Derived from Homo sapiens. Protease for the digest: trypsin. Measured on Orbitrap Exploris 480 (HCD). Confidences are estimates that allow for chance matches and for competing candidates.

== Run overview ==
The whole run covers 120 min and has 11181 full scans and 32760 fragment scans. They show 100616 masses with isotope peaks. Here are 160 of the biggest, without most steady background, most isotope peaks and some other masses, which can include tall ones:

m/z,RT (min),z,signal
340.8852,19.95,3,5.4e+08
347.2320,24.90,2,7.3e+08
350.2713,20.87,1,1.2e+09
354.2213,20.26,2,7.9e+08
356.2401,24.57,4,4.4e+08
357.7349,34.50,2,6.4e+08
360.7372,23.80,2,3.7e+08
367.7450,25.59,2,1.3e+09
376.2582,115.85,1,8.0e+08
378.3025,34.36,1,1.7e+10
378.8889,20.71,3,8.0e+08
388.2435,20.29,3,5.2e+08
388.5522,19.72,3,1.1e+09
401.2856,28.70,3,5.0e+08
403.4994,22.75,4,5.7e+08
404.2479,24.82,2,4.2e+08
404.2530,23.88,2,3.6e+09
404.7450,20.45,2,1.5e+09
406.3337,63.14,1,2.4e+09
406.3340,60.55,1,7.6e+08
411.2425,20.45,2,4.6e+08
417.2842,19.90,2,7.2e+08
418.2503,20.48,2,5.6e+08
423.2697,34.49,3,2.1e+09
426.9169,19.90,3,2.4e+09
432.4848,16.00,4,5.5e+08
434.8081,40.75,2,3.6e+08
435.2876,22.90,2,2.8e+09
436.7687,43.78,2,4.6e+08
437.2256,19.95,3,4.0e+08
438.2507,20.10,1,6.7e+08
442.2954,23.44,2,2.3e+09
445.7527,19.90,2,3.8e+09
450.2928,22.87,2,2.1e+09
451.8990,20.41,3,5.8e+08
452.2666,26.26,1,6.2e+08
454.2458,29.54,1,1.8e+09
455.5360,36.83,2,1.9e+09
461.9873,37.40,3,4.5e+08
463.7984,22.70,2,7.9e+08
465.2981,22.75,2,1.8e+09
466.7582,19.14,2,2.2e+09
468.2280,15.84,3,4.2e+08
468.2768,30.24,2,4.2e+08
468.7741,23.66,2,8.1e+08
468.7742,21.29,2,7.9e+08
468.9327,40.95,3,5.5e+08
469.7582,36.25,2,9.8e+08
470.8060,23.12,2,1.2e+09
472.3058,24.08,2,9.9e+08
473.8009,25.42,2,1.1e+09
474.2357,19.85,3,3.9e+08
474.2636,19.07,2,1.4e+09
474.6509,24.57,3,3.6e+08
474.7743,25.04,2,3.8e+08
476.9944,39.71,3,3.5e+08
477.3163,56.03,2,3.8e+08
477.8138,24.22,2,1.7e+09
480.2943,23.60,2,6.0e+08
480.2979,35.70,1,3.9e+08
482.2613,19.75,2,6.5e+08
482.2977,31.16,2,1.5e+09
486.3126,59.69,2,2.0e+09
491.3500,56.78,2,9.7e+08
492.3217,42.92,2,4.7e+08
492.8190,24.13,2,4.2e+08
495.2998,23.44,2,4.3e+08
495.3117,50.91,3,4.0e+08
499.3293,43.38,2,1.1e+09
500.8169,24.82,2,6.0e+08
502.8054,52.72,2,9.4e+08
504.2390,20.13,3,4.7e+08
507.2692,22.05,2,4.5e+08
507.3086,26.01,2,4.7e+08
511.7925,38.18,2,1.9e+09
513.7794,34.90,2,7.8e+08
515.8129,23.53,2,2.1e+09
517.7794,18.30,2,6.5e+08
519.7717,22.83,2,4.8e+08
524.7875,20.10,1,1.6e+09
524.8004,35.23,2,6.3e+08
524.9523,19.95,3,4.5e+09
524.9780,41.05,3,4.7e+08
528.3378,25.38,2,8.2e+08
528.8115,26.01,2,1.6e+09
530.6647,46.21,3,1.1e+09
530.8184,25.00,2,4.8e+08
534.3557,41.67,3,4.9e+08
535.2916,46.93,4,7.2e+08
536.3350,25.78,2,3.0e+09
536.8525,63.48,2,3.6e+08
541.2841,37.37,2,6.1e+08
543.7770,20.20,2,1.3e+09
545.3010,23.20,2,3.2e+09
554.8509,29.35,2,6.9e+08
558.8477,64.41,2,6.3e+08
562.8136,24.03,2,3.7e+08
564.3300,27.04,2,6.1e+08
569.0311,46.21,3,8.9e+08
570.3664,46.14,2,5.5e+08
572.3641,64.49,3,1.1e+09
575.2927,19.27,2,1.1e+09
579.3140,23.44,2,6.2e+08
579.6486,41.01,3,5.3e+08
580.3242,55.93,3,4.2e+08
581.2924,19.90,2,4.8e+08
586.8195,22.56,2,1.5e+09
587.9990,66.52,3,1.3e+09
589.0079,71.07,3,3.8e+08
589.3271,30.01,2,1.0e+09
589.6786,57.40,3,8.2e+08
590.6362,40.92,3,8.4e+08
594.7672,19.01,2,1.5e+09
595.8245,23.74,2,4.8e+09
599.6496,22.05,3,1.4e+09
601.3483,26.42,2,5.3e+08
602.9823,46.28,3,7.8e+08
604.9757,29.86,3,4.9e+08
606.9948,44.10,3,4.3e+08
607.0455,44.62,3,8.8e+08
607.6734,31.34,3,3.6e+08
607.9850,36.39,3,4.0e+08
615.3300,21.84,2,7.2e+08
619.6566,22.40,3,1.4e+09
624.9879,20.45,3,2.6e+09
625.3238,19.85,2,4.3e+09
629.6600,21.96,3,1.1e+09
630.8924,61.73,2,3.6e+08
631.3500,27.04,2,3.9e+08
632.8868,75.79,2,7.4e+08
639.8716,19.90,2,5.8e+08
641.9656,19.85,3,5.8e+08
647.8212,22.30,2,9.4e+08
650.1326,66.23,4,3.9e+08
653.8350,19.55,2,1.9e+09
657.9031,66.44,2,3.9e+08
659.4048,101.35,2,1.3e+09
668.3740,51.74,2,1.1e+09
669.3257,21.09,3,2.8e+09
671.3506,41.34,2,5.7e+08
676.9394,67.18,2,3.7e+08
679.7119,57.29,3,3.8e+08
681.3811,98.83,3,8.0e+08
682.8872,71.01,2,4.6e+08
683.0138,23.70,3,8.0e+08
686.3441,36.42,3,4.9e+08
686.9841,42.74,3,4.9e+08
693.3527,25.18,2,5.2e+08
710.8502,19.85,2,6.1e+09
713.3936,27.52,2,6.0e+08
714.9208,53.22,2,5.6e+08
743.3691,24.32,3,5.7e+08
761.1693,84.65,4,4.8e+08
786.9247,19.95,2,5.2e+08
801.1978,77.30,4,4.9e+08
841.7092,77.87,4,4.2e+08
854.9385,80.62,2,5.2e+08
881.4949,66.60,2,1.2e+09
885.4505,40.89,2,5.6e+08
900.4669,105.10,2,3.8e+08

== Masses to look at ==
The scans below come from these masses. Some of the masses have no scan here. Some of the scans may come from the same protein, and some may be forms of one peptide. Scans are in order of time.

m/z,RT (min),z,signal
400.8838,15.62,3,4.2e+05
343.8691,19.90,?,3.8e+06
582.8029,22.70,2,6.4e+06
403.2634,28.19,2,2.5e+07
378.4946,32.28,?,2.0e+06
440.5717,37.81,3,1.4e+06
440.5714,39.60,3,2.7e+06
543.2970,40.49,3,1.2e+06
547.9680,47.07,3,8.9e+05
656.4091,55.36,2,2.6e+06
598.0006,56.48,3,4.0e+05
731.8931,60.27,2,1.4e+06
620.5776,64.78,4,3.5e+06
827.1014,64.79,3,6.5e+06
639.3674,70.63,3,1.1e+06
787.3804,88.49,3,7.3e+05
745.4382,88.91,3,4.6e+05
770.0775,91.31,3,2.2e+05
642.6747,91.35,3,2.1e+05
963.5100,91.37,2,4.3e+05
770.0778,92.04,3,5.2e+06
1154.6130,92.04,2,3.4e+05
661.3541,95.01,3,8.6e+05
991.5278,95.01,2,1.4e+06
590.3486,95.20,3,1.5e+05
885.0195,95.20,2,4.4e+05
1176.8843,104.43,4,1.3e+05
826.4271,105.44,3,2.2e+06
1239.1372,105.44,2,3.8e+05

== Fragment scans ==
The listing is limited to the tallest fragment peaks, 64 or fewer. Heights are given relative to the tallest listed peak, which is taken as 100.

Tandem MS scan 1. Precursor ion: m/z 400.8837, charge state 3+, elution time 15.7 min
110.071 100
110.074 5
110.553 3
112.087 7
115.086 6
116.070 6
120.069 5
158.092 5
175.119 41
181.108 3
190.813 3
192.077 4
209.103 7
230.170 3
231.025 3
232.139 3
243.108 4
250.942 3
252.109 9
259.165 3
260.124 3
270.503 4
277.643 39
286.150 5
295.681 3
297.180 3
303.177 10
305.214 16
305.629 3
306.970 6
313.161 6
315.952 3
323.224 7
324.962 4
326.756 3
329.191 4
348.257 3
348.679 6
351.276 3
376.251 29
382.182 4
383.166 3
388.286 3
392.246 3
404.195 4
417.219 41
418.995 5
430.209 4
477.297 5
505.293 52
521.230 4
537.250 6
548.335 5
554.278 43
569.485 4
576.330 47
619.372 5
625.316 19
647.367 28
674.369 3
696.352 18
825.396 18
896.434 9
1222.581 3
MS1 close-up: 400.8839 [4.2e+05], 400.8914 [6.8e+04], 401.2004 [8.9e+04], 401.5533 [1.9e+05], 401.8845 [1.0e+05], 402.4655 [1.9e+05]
Call: [+304.2071]-AEAAHNQR, probability 0.99
Source protein: Coiled-coil domain-containing protein 8 (CCDC8, Q9H0W5)
What each peak is: y1 175.119, y2 303.177, y3 417.219, y4 554.278, y4++ 277.643, y5 625.316, y5++ 313.161, y6 696.352, y6++ 348.679, y7 825.396, b1 376.251, b2 505.293, b3 576.330, b4 647.367, y1-NH3 158.092, y2-NH3 286.150, y4-NH3 537.250, y7-H2O++ 404.195, a1 348.257, a2 477.297, a3 548.335, a4 619.372, int. AH-CO 181.108, int. AH 209.103, int. NQ 243.108, int. HN 252.109, imm. H 110.071, imm. R-NH3 112.087, whole tag 305.214

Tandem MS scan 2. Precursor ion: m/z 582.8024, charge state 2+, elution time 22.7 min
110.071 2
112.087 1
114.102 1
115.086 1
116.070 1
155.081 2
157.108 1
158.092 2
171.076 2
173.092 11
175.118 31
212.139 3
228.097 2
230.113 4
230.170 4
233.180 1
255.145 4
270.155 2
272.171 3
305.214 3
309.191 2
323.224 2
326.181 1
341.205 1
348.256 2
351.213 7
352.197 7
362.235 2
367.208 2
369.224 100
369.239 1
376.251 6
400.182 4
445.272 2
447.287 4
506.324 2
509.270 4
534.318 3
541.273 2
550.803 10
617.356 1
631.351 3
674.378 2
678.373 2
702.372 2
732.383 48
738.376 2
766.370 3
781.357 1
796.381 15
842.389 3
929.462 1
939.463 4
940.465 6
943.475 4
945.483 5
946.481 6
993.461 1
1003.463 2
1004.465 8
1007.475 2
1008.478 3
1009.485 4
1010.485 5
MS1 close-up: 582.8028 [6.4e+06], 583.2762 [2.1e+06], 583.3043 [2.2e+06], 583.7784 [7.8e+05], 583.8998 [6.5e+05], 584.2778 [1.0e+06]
Call: [+304.2071]-AASM[+15.9949]DPPR, probability 0.98
Source protein: Inverted formin-2 (INF2, Q27J81)
What each peak is: y1 175.118, y2 272.171, y3 369.224, b1 376.251, b2 447.287, b3 534.318, b5 796.381, y1-H2O 157.108, y1-NH3 158.092, y2-NH3 255.145, y3-H2O 351.213, y3-NH3 352.197, b4-CH4SO 617.356, b5-CH4SO 732.383, a1 348.256, a3 506.324, p-CH4SO++ 550.803, imm. R-NH3 112.087, whole tag 305.214

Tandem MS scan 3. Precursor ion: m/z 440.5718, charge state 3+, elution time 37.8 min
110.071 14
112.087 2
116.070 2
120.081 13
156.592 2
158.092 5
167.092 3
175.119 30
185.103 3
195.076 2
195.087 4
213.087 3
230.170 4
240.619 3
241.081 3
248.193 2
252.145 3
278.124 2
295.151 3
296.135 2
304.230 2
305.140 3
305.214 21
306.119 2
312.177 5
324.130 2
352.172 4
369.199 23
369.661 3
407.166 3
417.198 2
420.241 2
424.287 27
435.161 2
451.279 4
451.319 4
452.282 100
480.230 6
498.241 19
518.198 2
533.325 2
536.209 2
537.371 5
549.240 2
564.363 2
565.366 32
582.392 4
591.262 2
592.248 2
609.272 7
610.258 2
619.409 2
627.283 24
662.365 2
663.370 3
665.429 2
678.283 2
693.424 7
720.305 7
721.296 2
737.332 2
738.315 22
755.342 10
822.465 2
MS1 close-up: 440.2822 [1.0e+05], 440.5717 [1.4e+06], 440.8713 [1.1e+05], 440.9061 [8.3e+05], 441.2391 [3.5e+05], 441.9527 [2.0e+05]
Call: [+304.2071]-FLQEQ[+0.9840]GHR, probability 0.99
Source protein: Complement component C8 gamma chain (C8G, P07360)
What each peak is: y1 175.119, y2 312.177, y2++ 156.592, y3 369.199, y3++ 185.103, y4 498.241, y5 627.283, y6 755.342, b1 452.282, b2 565.366, b3 693.424, b4 822.465, y1-NH3 158.092, y2-NH3 295.151, y3-NH3 352.172, y4-H2O 480.230, y5-H2O 609.272, y5-NH3 610.258, y5-H2O++ 305.140, y6-H2O 737.332, y6-NH3 738.315, y6-NH3++ 369.661, a1 424.287, a2 537.371, a3 665.429, int. GH-CO 167.092, int. GH 195.087, int. Q[+0.9840]GH 324.130, imm. H 110.071, imm. R-NH3 112.087, imm. F 120.081, whole tag 305.214

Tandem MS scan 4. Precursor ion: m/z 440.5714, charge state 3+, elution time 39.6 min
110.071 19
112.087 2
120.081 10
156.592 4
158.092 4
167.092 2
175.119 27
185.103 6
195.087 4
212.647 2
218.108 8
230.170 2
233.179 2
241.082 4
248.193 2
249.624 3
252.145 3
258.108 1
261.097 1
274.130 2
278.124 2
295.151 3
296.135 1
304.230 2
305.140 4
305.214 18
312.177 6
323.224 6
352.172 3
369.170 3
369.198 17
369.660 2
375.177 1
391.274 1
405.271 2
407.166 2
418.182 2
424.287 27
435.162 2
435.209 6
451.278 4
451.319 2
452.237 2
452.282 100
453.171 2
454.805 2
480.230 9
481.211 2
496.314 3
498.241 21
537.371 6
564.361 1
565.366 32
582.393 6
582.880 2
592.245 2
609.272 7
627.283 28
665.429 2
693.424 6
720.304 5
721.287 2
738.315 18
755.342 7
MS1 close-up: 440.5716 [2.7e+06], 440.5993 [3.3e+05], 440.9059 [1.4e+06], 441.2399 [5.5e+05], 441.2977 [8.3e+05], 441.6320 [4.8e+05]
The same precursor as scan 3, but 2 min later. Recurring here: that scan's y1, y2, y2++, y3, y3++, y4, y5 and y6.
Call: [+304.2071]-FLQEQ[+0.9840]GHR, probability 0.99
Source protein: Complement component C8 gamma chain (C8G, P07360)
What each peak is: y1 175.119, y2 312.177, y2++ 156.592, y3 369.198, y3++ 185.103, y4 498.241, y4++ 249.624, y5 627.283, y6 755.342, b1 452.282, b2 565.366, b3 693.424, y1-NH3 158.092, y2-NH3 295.151, y3-NH3 352.172, y4-H2O 480.230, y4-NH3 481.211, y5-H2O 609.272, y5-H2O++ 305.140, y6-NH3 738.315, y6-H2O++ 369.170, y6-NH3++ 369.660, a1 424.287, a2 537.371, a3 665.429, int. GH-CO 167.092, int. GH 195.087, int. QE 258.108, int. EQ[+0.9840]GH 453.171, imm. H 110.071, imm. R-NH3 112.087, imm. F 120.081, whole tag 305.214

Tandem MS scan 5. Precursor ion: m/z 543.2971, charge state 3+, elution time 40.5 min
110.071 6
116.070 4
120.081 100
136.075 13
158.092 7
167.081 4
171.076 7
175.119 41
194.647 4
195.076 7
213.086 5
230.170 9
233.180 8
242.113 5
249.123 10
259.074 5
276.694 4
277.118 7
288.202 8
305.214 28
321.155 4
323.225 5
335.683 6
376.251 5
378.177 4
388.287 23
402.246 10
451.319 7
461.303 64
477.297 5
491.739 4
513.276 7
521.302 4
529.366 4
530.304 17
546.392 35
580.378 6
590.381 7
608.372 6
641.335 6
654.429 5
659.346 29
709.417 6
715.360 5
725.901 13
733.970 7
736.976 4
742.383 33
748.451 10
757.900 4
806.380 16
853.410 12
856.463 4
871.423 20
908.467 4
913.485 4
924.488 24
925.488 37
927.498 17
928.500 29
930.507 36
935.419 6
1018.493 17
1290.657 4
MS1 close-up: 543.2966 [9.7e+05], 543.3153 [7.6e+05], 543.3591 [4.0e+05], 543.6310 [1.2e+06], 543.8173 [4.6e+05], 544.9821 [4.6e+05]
Call: IK[+304.2071]FEM[+15.9949]EQNLR, probability 0.99
Source protein: Keratin, type I cytoskeletal 9 (KRT9, P35527) (or a close relative), a common contaminant
What each peak is: y1 175.119, y2 288.202, y3 402.246, y4 530.304, y5 659.346, y6 806.380, y7 935.419, y9++ 757.900, b2 546.392, y1-NH3 158.092, y4-NH3 513.276, y5-H2O 641.335, y6-CH4SO 742.383, y7-CH4SO 871.423, y8-CH4SO 1018.493, y9-CH4SO++ 725.901, b2-NH3 529.366, int. K[+304.2071]FE 709.417, imm. F 120.081, whole tag 305.214

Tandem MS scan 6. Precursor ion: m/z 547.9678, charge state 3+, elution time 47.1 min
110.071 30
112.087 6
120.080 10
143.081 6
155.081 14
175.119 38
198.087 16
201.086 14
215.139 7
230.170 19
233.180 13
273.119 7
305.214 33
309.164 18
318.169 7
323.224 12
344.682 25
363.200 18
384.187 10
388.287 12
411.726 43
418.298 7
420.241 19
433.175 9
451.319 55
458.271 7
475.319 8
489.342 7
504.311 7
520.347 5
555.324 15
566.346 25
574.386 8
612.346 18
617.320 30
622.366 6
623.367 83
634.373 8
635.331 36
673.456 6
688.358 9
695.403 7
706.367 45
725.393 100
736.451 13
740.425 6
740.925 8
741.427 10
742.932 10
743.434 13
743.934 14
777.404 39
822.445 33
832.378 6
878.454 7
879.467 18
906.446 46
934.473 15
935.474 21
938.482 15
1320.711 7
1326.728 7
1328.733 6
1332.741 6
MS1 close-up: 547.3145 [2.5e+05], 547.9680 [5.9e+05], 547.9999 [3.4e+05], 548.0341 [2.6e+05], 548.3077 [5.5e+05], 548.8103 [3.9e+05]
Call: [+304.2071]-DQSAAEIGDK[+304.2071], probability 0.99
Source protein: Platelet-activating factor acetylhydrolase (PLA2G7, Q13093)
What each peak is: y1 451.319, y2 566.346, y3 623.367, y4 736.451, b1 420.241, b3 635.331, b4 706.367, b5 777.404, b6 906.446, b3-H2O 617.320, b4-H2O 688.358, a6 878.454, whole tag 305.214

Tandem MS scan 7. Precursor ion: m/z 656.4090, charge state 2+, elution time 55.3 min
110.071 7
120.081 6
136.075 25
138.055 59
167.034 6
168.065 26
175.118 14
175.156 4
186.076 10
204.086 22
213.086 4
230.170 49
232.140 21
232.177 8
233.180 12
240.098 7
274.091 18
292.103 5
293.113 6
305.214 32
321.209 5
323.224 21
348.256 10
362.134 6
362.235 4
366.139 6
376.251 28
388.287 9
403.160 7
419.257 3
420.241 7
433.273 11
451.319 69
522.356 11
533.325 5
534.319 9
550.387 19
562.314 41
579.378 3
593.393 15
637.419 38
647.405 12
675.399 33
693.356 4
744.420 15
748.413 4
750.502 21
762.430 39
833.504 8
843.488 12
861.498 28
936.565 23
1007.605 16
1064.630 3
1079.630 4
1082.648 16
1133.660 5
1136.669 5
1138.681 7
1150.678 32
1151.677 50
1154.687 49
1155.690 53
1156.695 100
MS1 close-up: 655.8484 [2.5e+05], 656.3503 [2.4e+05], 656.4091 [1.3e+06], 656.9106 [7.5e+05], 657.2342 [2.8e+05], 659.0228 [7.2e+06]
Call: [+304.2071]-AGQ[+0.9840]LSVK[+304.2071], probability 0.99
Source protein: Complement component C8 gamma chain (C8G, P07360)
What each peak is: y1 451.319, y2 550.387, y3 637.419, y4 750.502, y6 936.565, b1 376.251, b2 433.273, b3 562.314, b4 675.399, b5 762.430, b6 861.498, b5-H2O 744.420, b6-H2O 843.488, a1 348.256, a3 534.319, a6 833.504, p-H2O++ 647.405, whole tag 305.214

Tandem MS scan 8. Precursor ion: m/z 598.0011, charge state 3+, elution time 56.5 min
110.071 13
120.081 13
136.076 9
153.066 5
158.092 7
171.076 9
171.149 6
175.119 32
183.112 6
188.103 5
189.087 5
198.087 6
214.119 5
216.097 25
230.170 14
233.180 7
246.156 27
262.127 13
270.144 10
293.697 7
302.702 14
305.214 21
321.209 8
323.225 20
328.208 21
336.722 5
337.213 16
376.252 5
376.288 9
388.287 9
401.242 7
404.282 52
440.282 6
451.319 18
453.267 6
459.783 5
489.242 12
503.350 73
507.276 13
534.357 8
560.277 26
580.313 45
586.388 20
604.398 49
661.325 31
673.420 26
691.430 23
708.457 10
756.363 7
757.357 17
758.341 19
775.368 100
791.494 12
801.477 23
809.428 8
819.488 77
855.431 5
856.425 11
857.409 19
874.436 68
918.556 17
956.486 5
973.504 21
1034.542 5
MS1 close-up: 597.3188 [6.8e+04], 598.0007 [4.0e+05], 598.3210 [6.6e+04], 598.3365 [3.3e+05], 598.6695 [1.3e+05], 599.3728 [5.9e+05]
Call: [+304.2071]-VVTSQVVNTANEAR, probability 0.99
Source protein: Inter-alpha-trypsin inhibitor heavy chain H1 (ITIH1, P19827)
What each peak is: y1 175.119, y2 246.156, y3++ 188.103, y4 489.242, y5 560.277, y6 661.325, y7 775.368, y8 874.436, y9 973.504, b1 404.282, b2 503.350, b3 604.398, b4 691.430, b5 819.488, b6 918.556, y1-NH3 158.092, y7-H2O 757.357, y7-NH3 758.341, y8-H2O 856.425, y8-NH3 857.409, y9-NH3 956.486, b3-H2O 586.388, b4-H2O 673.420, b5-H2O 801.477, a1 376.288, a5 791.494, int. TS-H2O 171.076, int. TS 189.087, int. SQ-H2O 198.087, int. VN 214.119, int. SQ 216.097, whole tag 305.214

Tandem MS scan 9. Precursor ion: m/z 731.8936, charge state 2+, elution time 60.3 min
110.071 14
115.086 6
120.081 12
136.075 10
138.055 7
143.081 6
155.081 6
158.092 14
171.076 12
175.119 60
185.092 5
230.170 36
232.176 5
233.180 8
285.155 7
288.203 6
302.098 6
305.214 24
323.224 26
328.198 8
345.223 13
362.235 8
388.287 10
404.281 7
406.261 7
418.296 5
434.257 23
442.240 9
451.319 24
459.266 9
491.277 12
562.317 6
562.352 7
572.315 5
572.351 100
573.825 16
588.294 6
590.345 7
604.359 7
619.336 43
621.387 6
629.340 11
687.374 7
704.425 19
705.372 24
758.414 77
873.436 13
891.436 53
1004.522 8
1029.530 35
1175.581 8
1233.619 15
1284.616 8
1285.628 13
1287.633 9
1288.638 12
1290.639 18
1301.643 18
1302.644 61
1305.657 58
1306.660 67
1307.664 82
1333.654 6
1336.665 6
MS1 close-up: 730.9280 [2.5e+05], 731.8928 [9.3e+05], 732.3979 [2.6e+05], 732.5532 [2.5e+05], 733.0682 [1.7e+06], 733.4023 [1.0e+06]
Call: [+304.2071]-Q[+0.9840]GVDADINGLR, probability 0.99
Source protein: Keratin, type I cytoskeletal 9 (KRT9, P35527) (or a close relative), a common contaminant
What each peak is: y1 175.119, y2 288.203, y3 345.223, y4 459.266, y5 572.351, y6 687.374, y7 758.414, y8 873.436, y10 1029.530, b1 434.257, b2 491.277, b3 590.345, b4 705.372, b6 891.436, b7 1004.522, b9 1175.581, y1-NH3 158.092, y3-NH3 328.198, y4-NH3 442.240, a1 406.261, a3 562.352, int. ING 285.155, int. DAD 302.098, whole tag 305.214

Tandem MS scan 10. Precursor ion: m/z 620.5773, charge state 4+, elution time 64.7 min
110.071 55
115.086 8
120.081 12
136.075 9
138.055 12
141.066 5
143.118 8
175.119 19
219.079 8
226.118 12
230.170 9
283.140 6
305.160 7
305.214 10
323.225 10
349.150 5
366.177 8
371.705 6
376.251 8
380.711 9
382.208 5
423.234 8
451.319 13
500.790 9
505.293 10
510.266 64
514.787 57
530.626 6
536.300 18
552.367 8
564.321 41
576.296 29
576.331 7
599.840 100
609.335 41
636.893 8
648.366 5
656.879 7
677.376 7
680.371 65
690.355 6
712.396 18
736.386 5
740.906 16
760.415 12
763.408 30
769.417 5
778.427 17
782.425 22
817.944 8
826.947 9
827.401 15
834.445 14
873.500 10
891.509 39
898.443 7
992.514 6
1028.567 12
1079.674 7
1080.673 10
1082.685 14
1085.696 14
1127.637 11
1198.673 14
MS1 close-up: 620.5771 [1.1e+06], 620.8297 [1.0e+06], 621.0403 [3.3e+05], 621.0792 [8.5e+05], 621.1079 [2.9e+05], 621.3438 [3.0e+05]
Call: [+304.2071]-AEATTLHVAPQGTAM[+15.9949]AVSTFR, probability 0.99
Source protein: Complement component C8 gamma chain (C8G, P07360)
What each peak is: y1 175.119, y3 423.234, y4 510.266, y5 609.335, y6 680.371, y7 827.401, y8 898.443, b1 376.251, b2 505.293, b3 576.331, b4 677.376, b5 778.427, b6 891.509, b7 1028.567, b7++ 514.787, b8 1127.637, b8++ 564.321, b9 1198.673, b9++ 599.840, b10++ 648.366, b11++ 712.396, b12++ 740.906, b14++ 826.947, y2-NH3 305.160, y7-CH4SO 763.408, y8-CH4SO 834.445, y10-CH4SO 992.514, b5-H2O 760.415, b6-H2O 873.500, b13-H2O++ 782.425, b14-H2O++ 817.944, int. AM[+15.9949] 219.079, int. PQ 226.118, int. PQG 283.140, imm. H 110.071, imm. F 120.081, whole tag 305.214

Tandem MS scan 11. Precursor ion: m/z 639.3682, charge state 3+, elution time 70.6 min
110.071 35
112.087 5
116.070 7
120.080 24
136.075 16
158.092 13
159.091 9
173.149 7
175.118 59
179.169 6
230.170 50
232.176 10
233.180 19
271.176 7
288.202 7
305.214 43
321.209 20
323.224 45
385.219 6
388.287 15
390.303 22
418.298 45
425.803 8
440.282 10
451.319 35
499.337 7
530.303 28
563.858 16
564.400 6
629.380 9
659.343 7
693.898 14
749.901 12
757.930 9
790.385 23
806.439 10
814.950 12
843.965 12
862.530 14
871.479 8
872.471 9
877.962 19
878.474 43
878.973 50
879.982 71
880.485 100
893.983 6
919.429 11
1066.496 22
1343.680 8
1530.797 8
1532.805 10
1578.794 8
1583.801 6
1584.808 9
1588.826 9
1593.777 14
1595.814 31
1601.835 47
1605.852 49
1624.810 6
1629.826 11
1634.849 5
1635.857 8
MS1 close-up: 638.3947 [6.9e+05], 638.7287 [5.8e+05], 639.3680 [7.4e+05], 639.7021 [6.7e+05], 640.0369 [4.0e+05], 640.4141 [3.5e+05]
Relative to scan 5, the neutral mass is about 288.21 Da heavier. The peaks in common include scan 5's y1, y2, y4 and y5.
Call: [+304.2071]-IK[+304.2071]FEMEQNLR, probability 0.99
Source protein: Keratin, type I cytoskeletal 9 (KRT9, P35527) (or a close relative), a common contaminant
What each peak is: y1 175.118, y2 288.202, y4 530.303, y5 659.343, y6 790.385, y7 919.429, y8 1066.496, y9++ 749.901, b1 418.298, b2++ 425.803, b3++ 499.337, b4++ 563.858, b5++ 629.380, b6++ 693.898, b7++ 757.930, b8++ 814.950, y1-NH3 158.092, y2-NH3 271.176, y3-NH3 385.219, b8-NH3++ 806.439, a1 390.303, imm. R-NH3 112.087, imm. F 120.080, whole tag 305.214

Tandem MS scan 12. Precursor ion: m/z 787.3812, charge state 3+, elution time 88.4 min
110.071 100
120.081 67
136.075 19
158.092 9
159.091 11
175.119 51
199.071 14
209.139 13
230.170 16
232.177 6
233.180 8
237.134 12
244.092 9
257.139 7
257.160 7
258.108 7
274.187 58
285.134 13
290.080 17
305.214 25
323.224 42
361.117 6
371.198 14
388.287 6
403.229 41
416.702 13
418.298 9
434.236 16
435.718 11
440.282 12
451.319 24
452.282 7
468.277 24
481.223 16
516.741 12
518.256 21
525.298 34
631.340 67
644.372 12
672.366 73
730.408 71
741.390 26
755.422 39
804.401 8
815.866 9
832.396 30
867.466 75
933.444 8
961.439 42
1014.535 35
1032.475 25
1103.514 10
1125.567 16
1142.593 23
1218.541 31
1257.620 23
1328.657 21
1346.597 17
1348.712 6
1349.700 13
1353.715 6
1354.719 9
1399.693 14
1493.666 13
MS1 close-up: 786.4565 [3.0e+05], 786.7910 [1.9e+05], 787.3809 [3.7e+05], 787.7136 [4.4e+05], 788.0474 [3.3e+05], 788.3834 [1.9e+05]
Call: [+304.2071]-YGFC[+57.0215]EAADQFHVLDEVR, probability 0.99
Source protein: Complement component C8 gamma chain (C8G, P07360)
What each peak is: y1 175.119, y2 274.187, y3 403.229, y4 518.256, y5 631.340, y6 730.408, y7 867.466, y7++ 434.236, y8 1014.535, y9 1142.593, y10 1257.620, y11 1328.657, y12 1399.693, b1 468.277, b2 525.298, b3 672.366, b4 832.396, b5 961.439, b6 1032.475, b7 1103.514, b8 1218.541, b9 1346.597, b10 1493.666, b11++ 815.866, y1-NH3 158.092, y2-NH3 257.160, y9-NH3 1125.567, a1 440.282, a3 644.372, a4 804.401, a5 933.444, int. HV-CO 209.139, int. HV 237.134, int. DQ 244.092, int. FH-CO 257.139, int. AAD 258.108, int. FH 285.134, int. C[+57.0215]E 290.080, int. C[+57.0215]EA 361.117, imm. H 110.071, imm. F 120.081, imm. Y 136.075, whole tag 305.214

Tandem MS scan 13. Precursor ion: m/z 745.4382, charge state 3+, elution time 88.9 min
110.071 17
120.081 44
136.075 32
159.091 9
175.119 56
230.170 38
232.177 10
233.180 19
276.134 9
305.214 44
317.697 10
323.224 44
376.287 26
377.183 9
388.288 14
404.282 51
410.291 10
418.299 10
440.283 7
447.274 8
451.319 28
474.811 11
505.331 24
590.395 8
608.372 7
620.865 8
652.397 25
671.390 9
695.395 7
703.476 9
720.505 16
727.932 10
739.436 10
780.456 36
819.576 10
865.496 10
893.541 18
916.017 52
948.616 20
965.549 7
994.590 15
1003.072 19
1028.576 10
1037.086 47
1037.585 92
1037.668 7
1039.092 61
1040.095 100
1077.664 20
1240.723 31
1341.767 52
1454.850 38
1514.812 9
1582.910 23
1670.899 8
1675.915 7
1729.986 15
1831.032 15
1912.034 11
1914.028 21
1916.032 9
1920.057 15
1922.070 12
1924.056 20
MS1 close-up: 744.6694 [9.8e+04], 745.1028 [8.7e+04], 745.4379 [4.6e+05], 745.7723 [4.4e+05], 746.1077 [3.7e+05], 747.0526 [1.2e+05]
Call: [+304.2071]-VTFQLTYEEVLK[+304.2071]R, probability 0.99
Source protein: Inter-alpha-trypsin inhibitor heavy chain H1 (ITIH1, P19827)
What each peak is: y1 175.119, y3 720.505, y4 819.576, y4++ 410.291, y5 948.616, y5++ 474.811, y6 1077.664, y7 1240.723, y7++ 620.865, y8 1341.767, y8++ 671.390, y9 1454.850, y9++ 727.932, y10 1582.910, y11 1729.986, y11++ 865.496, y12 1831.032, y12++ 916.017, b1 404.282, b2 505.331, b3 652.397, b4 780.456, b5 893.541, b6 994.590, b10 1514.812, y2-NH3 590.395, y3-NH3 703.476, a1 376.287, p-H2O+++ 739.436, int. FQ 276.134, int. TFQ 377.183, imm. F 120.081, imm. Y 136.075, whole tag 305.214

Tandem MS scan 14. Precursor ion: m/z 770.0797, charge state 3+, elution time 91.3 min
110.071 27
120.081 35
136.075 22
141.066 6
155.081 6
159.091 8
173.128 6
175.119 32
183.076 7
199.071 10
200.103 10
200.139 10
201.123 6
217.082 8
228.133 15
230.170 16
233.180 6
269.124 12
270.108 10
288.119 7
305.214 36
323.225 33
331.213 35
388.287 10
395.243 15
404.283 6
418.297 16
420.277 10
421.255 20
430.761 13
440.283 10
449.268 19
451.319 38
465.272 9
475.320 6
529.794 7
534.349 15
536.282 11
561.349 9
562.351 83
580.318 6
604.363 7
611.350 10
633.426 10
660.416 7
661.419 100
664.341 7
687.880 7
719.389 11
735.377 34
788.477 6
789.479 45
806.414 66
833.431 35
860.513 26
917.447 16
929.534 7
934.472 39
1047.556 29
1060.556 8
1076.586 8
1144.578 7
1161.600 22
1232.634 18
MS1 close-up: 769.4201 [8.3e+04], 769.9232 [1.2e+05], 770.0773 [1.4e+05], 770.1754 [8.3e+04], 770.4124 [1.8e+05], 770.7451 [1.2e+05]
Call: [+304.2071]-GSLVQASEANLQAAQDFVR, probability 0.99
Source protein: Inter-alpha-trypsin inhibitor heavy chain H1 (ITIH1, P19827)
What each peak is: y1 175.119, y3 421.255, y4 536.282, y5 664.341, y6 735.377, y7 806.414, y8 934.472, y9 1047.556, y10 1161.600, y11 1232.634, b2 449.268, b3 562.351, b4 661.419, b5 789.479, b6 860.513, b8 1076.586, y8-NH3 917.447, y10-NH3 1144.578, b7-H2O 929.534, a4 633.426, int. SL-CO 173.128, int. SE-H2O 199.071, int. QA 200.103, int. VQ-CO 200.139, int. SL 201.123, int. SE 217.082, int. VQ 228.133, int. ASE-H2O 270.108, int. ASE 288.119, imm. F 120.081, whole tag 305.214

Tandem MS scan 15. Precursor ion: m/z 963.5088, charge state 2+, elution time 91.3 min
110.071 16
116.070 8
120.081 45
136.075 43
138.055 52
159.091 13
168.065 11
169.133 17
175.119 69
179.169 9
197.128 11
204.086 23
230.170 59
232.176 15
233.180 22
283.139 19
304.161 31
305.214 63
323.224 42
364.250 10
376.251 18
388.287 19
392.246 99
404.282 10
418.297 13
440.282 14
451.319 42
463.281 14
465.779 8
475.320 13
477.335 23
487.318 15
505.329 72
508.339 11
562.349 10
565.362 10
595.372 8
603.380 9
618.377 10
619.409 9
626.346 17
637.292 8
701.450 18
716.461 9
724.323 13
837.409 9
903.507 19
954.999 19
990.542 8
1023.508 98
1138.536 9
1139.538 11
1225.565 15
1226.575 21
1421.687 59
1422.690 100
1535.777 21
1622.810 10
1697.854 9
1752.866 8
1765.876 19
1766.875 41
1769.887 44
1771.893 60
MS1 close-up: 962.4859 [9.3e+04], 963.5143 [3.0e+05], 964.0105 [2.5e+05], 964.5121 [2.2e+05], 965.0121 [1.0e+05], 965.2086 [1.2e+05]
Call: [+304.2071]-SLPVSDSVLSGFEQ[+0.9840]R, probability 0.99
Source protein: Complement component C8 gamma chain (C8G, P07360)
What each peak is: y1 175.119, y2 304.161, y5 637.292, y6 724.323, y7 837.409, y9 1023.508, y10 1138.536, y11 1225.565, y13 1421.687, b1 392.246, b2 505.329, b4 701.450, b6 903.507, b7 990.542, b2-H2O 487.318, a1 364.250, a2 477.335, p-NH3++ 954.999, imm. F 120.081, whole tag 305.214, y10 iso1 1139.538, y11 iso1 1226.575, y13 iso1 1422.690

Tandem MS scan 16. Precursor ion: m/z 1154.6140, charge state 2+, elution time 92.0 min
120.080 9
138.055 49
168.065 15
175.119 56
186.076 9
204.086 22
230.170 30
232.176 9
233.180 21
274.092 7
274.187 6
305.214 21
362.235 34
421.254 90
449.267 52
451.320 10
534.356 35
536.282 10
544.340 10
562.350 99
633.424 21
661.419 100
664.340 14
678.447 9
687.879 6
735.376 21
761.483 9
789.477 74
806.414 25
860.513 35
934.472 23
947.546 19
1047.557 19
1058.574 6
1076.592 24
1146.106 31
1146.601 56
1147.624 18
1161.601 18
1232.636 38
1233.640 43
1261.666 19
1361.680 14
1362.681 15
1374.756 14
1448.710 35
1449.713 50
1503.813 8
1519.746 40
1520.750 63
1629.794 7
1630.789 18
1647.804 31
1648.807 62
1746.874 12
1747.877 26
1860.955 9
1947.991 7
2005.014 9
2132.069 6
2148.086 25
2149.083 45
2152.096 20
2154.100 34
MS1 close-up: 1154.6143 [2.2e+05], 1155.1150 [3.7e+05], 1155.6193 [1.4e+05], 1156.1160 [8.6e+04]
Same neutral mass as scan 14, at another charge. Shared peaks include that scan's y4, y5, y6, y7, y8, y9, y10 and y11.
Call: [+304.2071]-GSLVQASEANLQAAQDFVR, probability 0.99
Source protein: Inter-alpha-trypsin inhibitor heavy chain H1 (ITIH1, P19827)
What each peak is: y1 175.119, y2 274.187, y3 421.254, y4 536.282, y5 664.340, y6 735.376, y7 806.414, y8 934.472, y9 1047.557, y10 1161.601, y11 1232.636, y12 1361.680, y13 1448.710, y14 1519.746, y15 1647.804, y16 1746.874, b1 362.235, b2 449.267, b3 562.350, b4 661.419, b5 789.477, b6 860.513, b7 947.546, b8 1076.592, b9 1147.624, b10 1261.666, b11 1374.756, y15-H2O 1629.794, y15-NH3 1630.789, b3-H2O 544.340, b8-H2O 1058.574, a3 534.356, a4 633.424, a5 761.483, p-NH3++ 1146.106, imm. F 120.080, whole tag 305.214, p-NH3++ iso1 1146.601, y11 iso1 1233.640, y12 iso1 1362.681, y13 iso1 1449.713, y14 iso1 1520.750

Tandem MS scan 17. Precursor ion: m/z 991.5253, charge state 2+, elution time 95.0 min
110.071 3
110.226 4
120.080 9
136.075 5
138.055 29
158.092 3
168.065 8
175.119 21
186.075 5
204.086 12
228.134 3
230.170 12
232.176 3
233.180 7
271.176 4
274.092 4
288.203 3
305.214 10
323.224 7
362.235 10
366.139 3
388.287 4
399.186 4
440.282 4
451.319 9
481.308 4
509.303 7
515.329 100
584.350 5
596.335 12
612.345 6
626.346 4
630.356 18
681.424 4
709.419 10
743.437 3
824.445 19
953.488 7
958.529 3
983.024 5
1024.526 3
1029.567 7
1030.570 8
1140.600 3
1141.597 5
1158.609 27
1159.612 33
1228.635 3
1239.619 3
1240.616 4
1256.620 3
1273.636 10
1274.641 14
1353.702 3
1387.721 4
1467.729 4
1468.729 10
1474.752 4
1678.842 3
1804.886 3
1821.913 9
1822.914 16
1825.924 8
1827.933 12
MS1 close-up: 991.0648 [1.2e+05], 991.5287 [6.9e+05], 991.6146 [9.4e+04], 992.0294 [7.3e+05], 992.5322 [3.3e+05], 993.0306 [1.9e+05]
Call: [+304.2071]-GFSLDEATNLN[+0.9840]GGLLR, probability 0.99
Source protein: Inter-alpha-trypsin inhibitor heavy chain H1 (ITIH1, P19827)
What each peak is: y1 175.119, y2 288.203, y5 515.329, y6 630.356, y7 743.437, y9 958.529, y10 1029.567, y11 1158.609, y12 1273.636, b1 362.235, b2 509.303, b3 596.335, b4 709.419, b5 824.445, b6 953.488, b7 1024.526, b9 1239.619, b11 1467.729, y1-NH3 158.092, y2-NH3 271.176, y11-H2O 1140.600, y12-NH3 1256.620, a2 481.308, a4 681.424, int. NL 228.134, imm. F 120.080, whole tag 305.214, y10 iso1 1030.570, y11 iso1 1159.612, b9 iso1 1240.616, y12 iso1 1274.641

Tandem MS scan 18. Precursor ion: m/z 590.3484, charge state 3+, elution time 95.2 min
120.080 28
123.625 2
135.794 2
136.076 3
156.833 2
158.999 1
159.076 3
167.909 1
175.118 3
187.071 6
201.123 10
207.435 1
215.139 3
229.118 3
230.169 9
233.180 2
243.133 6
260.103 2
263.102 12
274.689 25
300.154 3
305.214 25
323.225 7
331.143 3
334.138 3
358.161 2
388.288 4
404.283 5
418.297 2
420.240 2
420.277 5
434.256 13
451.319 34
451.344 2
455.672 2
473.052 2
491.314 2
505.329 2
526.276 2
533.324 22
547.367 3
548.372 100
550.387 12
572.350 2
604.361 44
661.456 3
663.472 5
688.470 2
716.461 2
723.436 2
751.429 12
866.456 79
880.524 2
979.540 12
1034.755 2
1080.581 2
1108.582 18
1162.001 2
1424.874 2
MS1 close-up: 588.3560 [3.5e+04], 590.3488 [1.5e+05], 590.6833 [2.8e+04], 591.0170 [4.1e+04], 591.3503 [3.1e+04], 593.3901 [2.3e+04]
Call: [+304.2071]-EVAFDLEIPK[+304.2071], probability 0.99
Source protein: Inter-alpha-trypsin inhibitor heavy chain H1 (ITIH1, P19827)
What each peak is: y1 451.319, y2 548.372, y2++ 274.689, y3 661.456, b1 434.256, b2 533.324, b3 604.361, b4 751.429, b5 866.456, b6 979.540, b7 1108.582, a2 505.329, a4 723.436, a7 1080.581, int. DL-CO 201.123, int. LE-CO 215.139, int. DL 229.118, int. LE 243.133, int. FD 263.102, int. AFD 334.138, int. DLE 358.161, imm. F 120.080, whole tag 305.214

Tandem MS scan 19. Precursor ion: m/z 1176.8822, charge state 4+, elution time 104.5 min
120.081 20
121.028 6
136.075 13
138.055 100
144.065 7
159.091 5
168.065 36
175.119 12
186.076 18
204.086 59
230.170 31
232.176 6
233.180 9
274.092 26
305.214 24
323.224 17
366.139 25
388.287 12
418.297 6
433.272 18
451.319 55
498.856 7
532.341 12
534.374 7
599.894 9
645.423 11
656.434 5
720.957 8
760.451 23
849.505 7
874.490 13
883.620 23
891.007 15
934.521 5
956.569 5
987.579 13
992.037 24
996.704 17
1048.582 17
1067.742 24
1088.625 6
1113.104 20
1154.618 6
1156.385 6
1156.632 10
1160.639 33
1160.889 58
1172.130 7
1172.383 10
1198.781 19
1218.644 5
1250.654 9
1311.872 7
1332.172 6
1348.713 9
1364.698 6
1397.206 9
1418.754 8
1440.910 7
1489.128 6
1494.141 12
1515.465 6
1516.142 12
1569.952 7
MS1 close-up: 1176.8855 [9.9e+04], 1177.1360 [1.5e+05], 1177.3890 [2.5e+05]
Call: [+304.2071]-QVLDNLTMEK[+304.2071]SDLEM[+15.9949]QYETLQEELMALK[+304.2071]K[+304.2071] via the M+1 peak, probability 0.60; or [+304.2071]-QVLDNLTMEK[+304.2071]SDLEM[+15.9949]Q[+0.9840]YETLQEELMALK[+304.2071]K[+304.2071], probability 0.20; or anything else, probability 0.20
Source protein: Keratin, type I cytoskeletal 9 (KRT9, P35527) (or a close relative), a common contaminant, if the peptide is right
What each peak is for the leading candidate: y1 451.319, y2 883.620, y3 996.704, y3++ 498.856, y4 1067.742, y4++ 534.374, y5 1198.781, y5++ 599.894, y6 1311.872, y6++ 656.434, y7 1440.910, y7++ 720.957, y8 1569.952, y9++ 849.505, y11++ 956.569, y18++ 1418.754, b1 433.272, b2 532.341, b3 645.423, b4 760.451, b5 874.490, b6 987.579, b7 1088.625, b9 1348.713, b10++ 891.007, b11++ 934.521, b12++ 992.037, b13++ 1048.582, b14++ 1113.104, b16++ 1250.654, b17++ 1332.172, p-CH4SO++++ 1160.639, p-H2O++++ 1172.130, p-NH3++++ 1172.383, imm. Y 136.075, whole tag 305.214, p-CH4SO++++ iso1 1160.889

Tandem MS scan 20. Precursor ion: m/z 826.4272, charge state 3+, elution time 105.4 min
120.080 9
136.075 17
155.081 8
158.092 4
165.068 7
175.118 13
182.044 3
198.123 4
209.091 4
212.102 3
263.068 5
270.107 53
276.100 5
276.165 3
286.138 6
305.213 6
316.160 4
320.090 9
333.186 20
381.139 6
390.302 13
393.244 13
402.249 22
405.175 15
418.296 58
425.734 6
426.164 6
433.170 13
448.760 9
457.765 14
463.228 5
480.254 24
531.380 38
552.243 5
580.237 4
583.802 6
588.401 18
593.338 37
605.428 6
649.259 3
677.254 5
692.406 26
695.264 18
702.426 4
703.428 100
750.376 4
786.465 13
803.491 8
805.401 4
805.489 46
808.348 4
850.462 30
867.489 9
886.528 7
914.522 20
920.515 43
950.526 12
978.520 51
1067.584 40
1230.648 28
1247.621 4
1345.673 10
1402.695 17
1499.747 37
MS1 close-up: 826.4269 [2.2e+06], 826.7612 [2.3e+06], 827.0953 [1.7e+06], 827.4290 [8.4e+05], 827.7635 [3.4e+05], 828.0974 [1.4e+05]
Call: [+304.2071]-ILGDM[+15.9949]QPGDYFDLVLFGTR, probability 0.99
Source protein: Inter-alpha-trypsin inhibitor heavy chain H1 (ITIH1, P19827)
What each peak is: y1 175.118, y2 276.165, y3 333.186, y4 480.254, y5 593.338, y6 692.406, y7 805.489, y8 920.515, y9 1067.584, y10 1230.648, y11 1345.673, y12 1402.695, y13 1499.747, y13++ 750.376, b1 418.296, b2 531.380, b3 588.401, b4 703.428, b5 850.462, b6 978.520, b9 1247.621, y1-NH3 158.092, y3-NH3 316.160, y4-NH3 463.228, y14-H2O++ 805.401, b5-CH4SO 786.465, b6-CH4SO 914.522, a1 390.302, a6 950.526, int. PG 155.081, int. DM[+15.9949] 263.068, int. PGD 270.107, int. M[+15.9949]Q 276.100, int. LGD 286.138, int. GDM[+15.9949] 320.090, int. DYF 426.164, int. LGDM[+15.9949] 433.170, int. PGDYF 580.237, int. PGDYFD 695.264, imm. F 120.080, imm. Y 136.075, whole tag 305.213

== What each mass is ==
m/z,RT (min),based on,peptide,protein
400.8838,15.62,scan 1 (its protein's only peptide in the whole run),[+304.2071]-AEAAHNQR,CCDC8 (rests on one peptide)
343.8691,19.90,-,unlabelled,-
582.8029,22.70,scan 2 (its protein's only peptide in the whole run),[+304.2071]-AASM[+15.9949]DPPR,INF2 (rests on one peptide)
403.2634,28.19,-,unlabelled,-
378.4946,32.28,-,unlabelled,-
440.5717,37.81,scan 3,[+304.2071]-FLQEQ[+0.9840]GHR,C8G
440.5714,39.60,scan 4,[+304.2071]-FLQEQ[+0.9840]GHR,C8G
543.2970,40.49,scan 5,IK[+304.2071]FEM[+15.9949]EQNLR,"KRT9 (or a close relative), a contaminant"
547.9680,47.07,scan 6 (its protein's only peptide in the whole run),[+304.2071]-DQSAAEIGDK[+304.2071],PLA2G7 (rests on one peptide)
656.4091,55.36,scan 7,[+304.2071]-AGQ[+0.9840]LSVK[+304.2071],C8G
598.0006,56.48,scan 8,[+304.2071]-VVTSQVVNTANEAR,ITIH1
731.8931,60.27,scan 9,[+304.2071]-Q[+0.9840]GVDADINGLR,"KRT9 (or a close relative), a contaminant"
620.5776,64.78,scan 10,[+304.2071]-AEATTLHVAPQGTAM[+15.9949]AVSTFR,C8G
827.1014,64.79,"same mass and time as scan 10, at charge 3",[+304.2071]-AEATTLHVAPQGTAM[+15.9949]AVSTFR,C8G
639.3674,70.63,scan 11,[+304.2071]-IK[+304.2071]FEMEQNLR,"KRT9 (or a close relative), a contaminant"
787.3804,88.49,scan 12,[+304.2071]-YGFC[+57.0215]EAADQFHVLDEVR,C8G
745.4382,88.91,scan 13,[+304.2071]-VTFQLTYEEVLK[+304.2071]R,ITIH1
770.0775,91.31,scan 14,[+304.2071]-GSLVQASEANLQAAQDFVR,ITIH1
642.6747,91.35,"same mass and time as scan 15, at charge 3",[+304.2071]-SLPVSDSVLSGFEQ[+0.9840]R,C8G
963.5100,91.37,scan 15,[+304.2071]-SLPVSDSVLSGFEQ[+0.9840]R,C8G
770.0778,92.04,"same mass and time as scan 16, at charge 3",[+304.2071]-GSLVQASEANLQAAQDFVR,ITIH1
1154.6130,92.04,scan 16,[+304.2071]-GSLVQASEANLQAAQDFVR,ITIH1
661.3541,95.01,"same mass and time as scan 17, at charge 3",[+304.2071]-GFSLDEATNLN[+0.9840]GGLLR,ITIH1
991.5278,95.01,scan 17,[+304.2071]-GFSLDEATNLN[+0.9840]GGLLR,ITIH1
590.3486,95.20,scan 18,[+304.2071]-EVAFDLEIPK[+304.2071],ITIH1
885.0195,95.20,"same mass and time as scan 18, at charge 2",[+304.2071]-EVAFDLEIPK[+304.2071],ITIH1
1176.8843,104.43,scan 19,[+304.2071]-QVLDNLTMEK[+304.2071]SDLEM[+15.9949]QYETLQEELMALK[+304.2071]K[+304.2071] via the M+1 peak (uncertain),"KRT9 (or a close relative), a contaminant, if the peptide is right"
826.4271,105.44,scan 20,[+304.2071]-ILGDM[+15.9949]QPGDYFDLVLFGTR,ITIH1
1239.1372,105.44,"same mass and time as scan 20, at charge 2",[+304.2071]-ILGDM[+15.9949]QPGDYFDLVLFGTR,ITIH1

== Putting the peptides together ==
- Scans 3, 4, 7, 10, 12 and 15: 5 peptides of Complement component C8 gamma chain (C8G, P07360). These scans cover residues 62-90, 143-149, 154-168 and 185-201 of its 202 residues.
- Scans 5, 9 and 11: 2 peptides of Keratin, type I cytoskeletal 9 (KRT9, P35527), a common contaminant. These scans cover residues 241-261 of its 623 residues. Scan 19 may belong here too.
- Scans 8, 13, 14, 16, 17, 18 and 20: 6 peptides of Inter-alpha-trypsin inhibitor heavy chain H1 (ITIH1, P19827). These scans cover residues 70-93, 158-170, 318-336 and 342-376 of its 911 residues.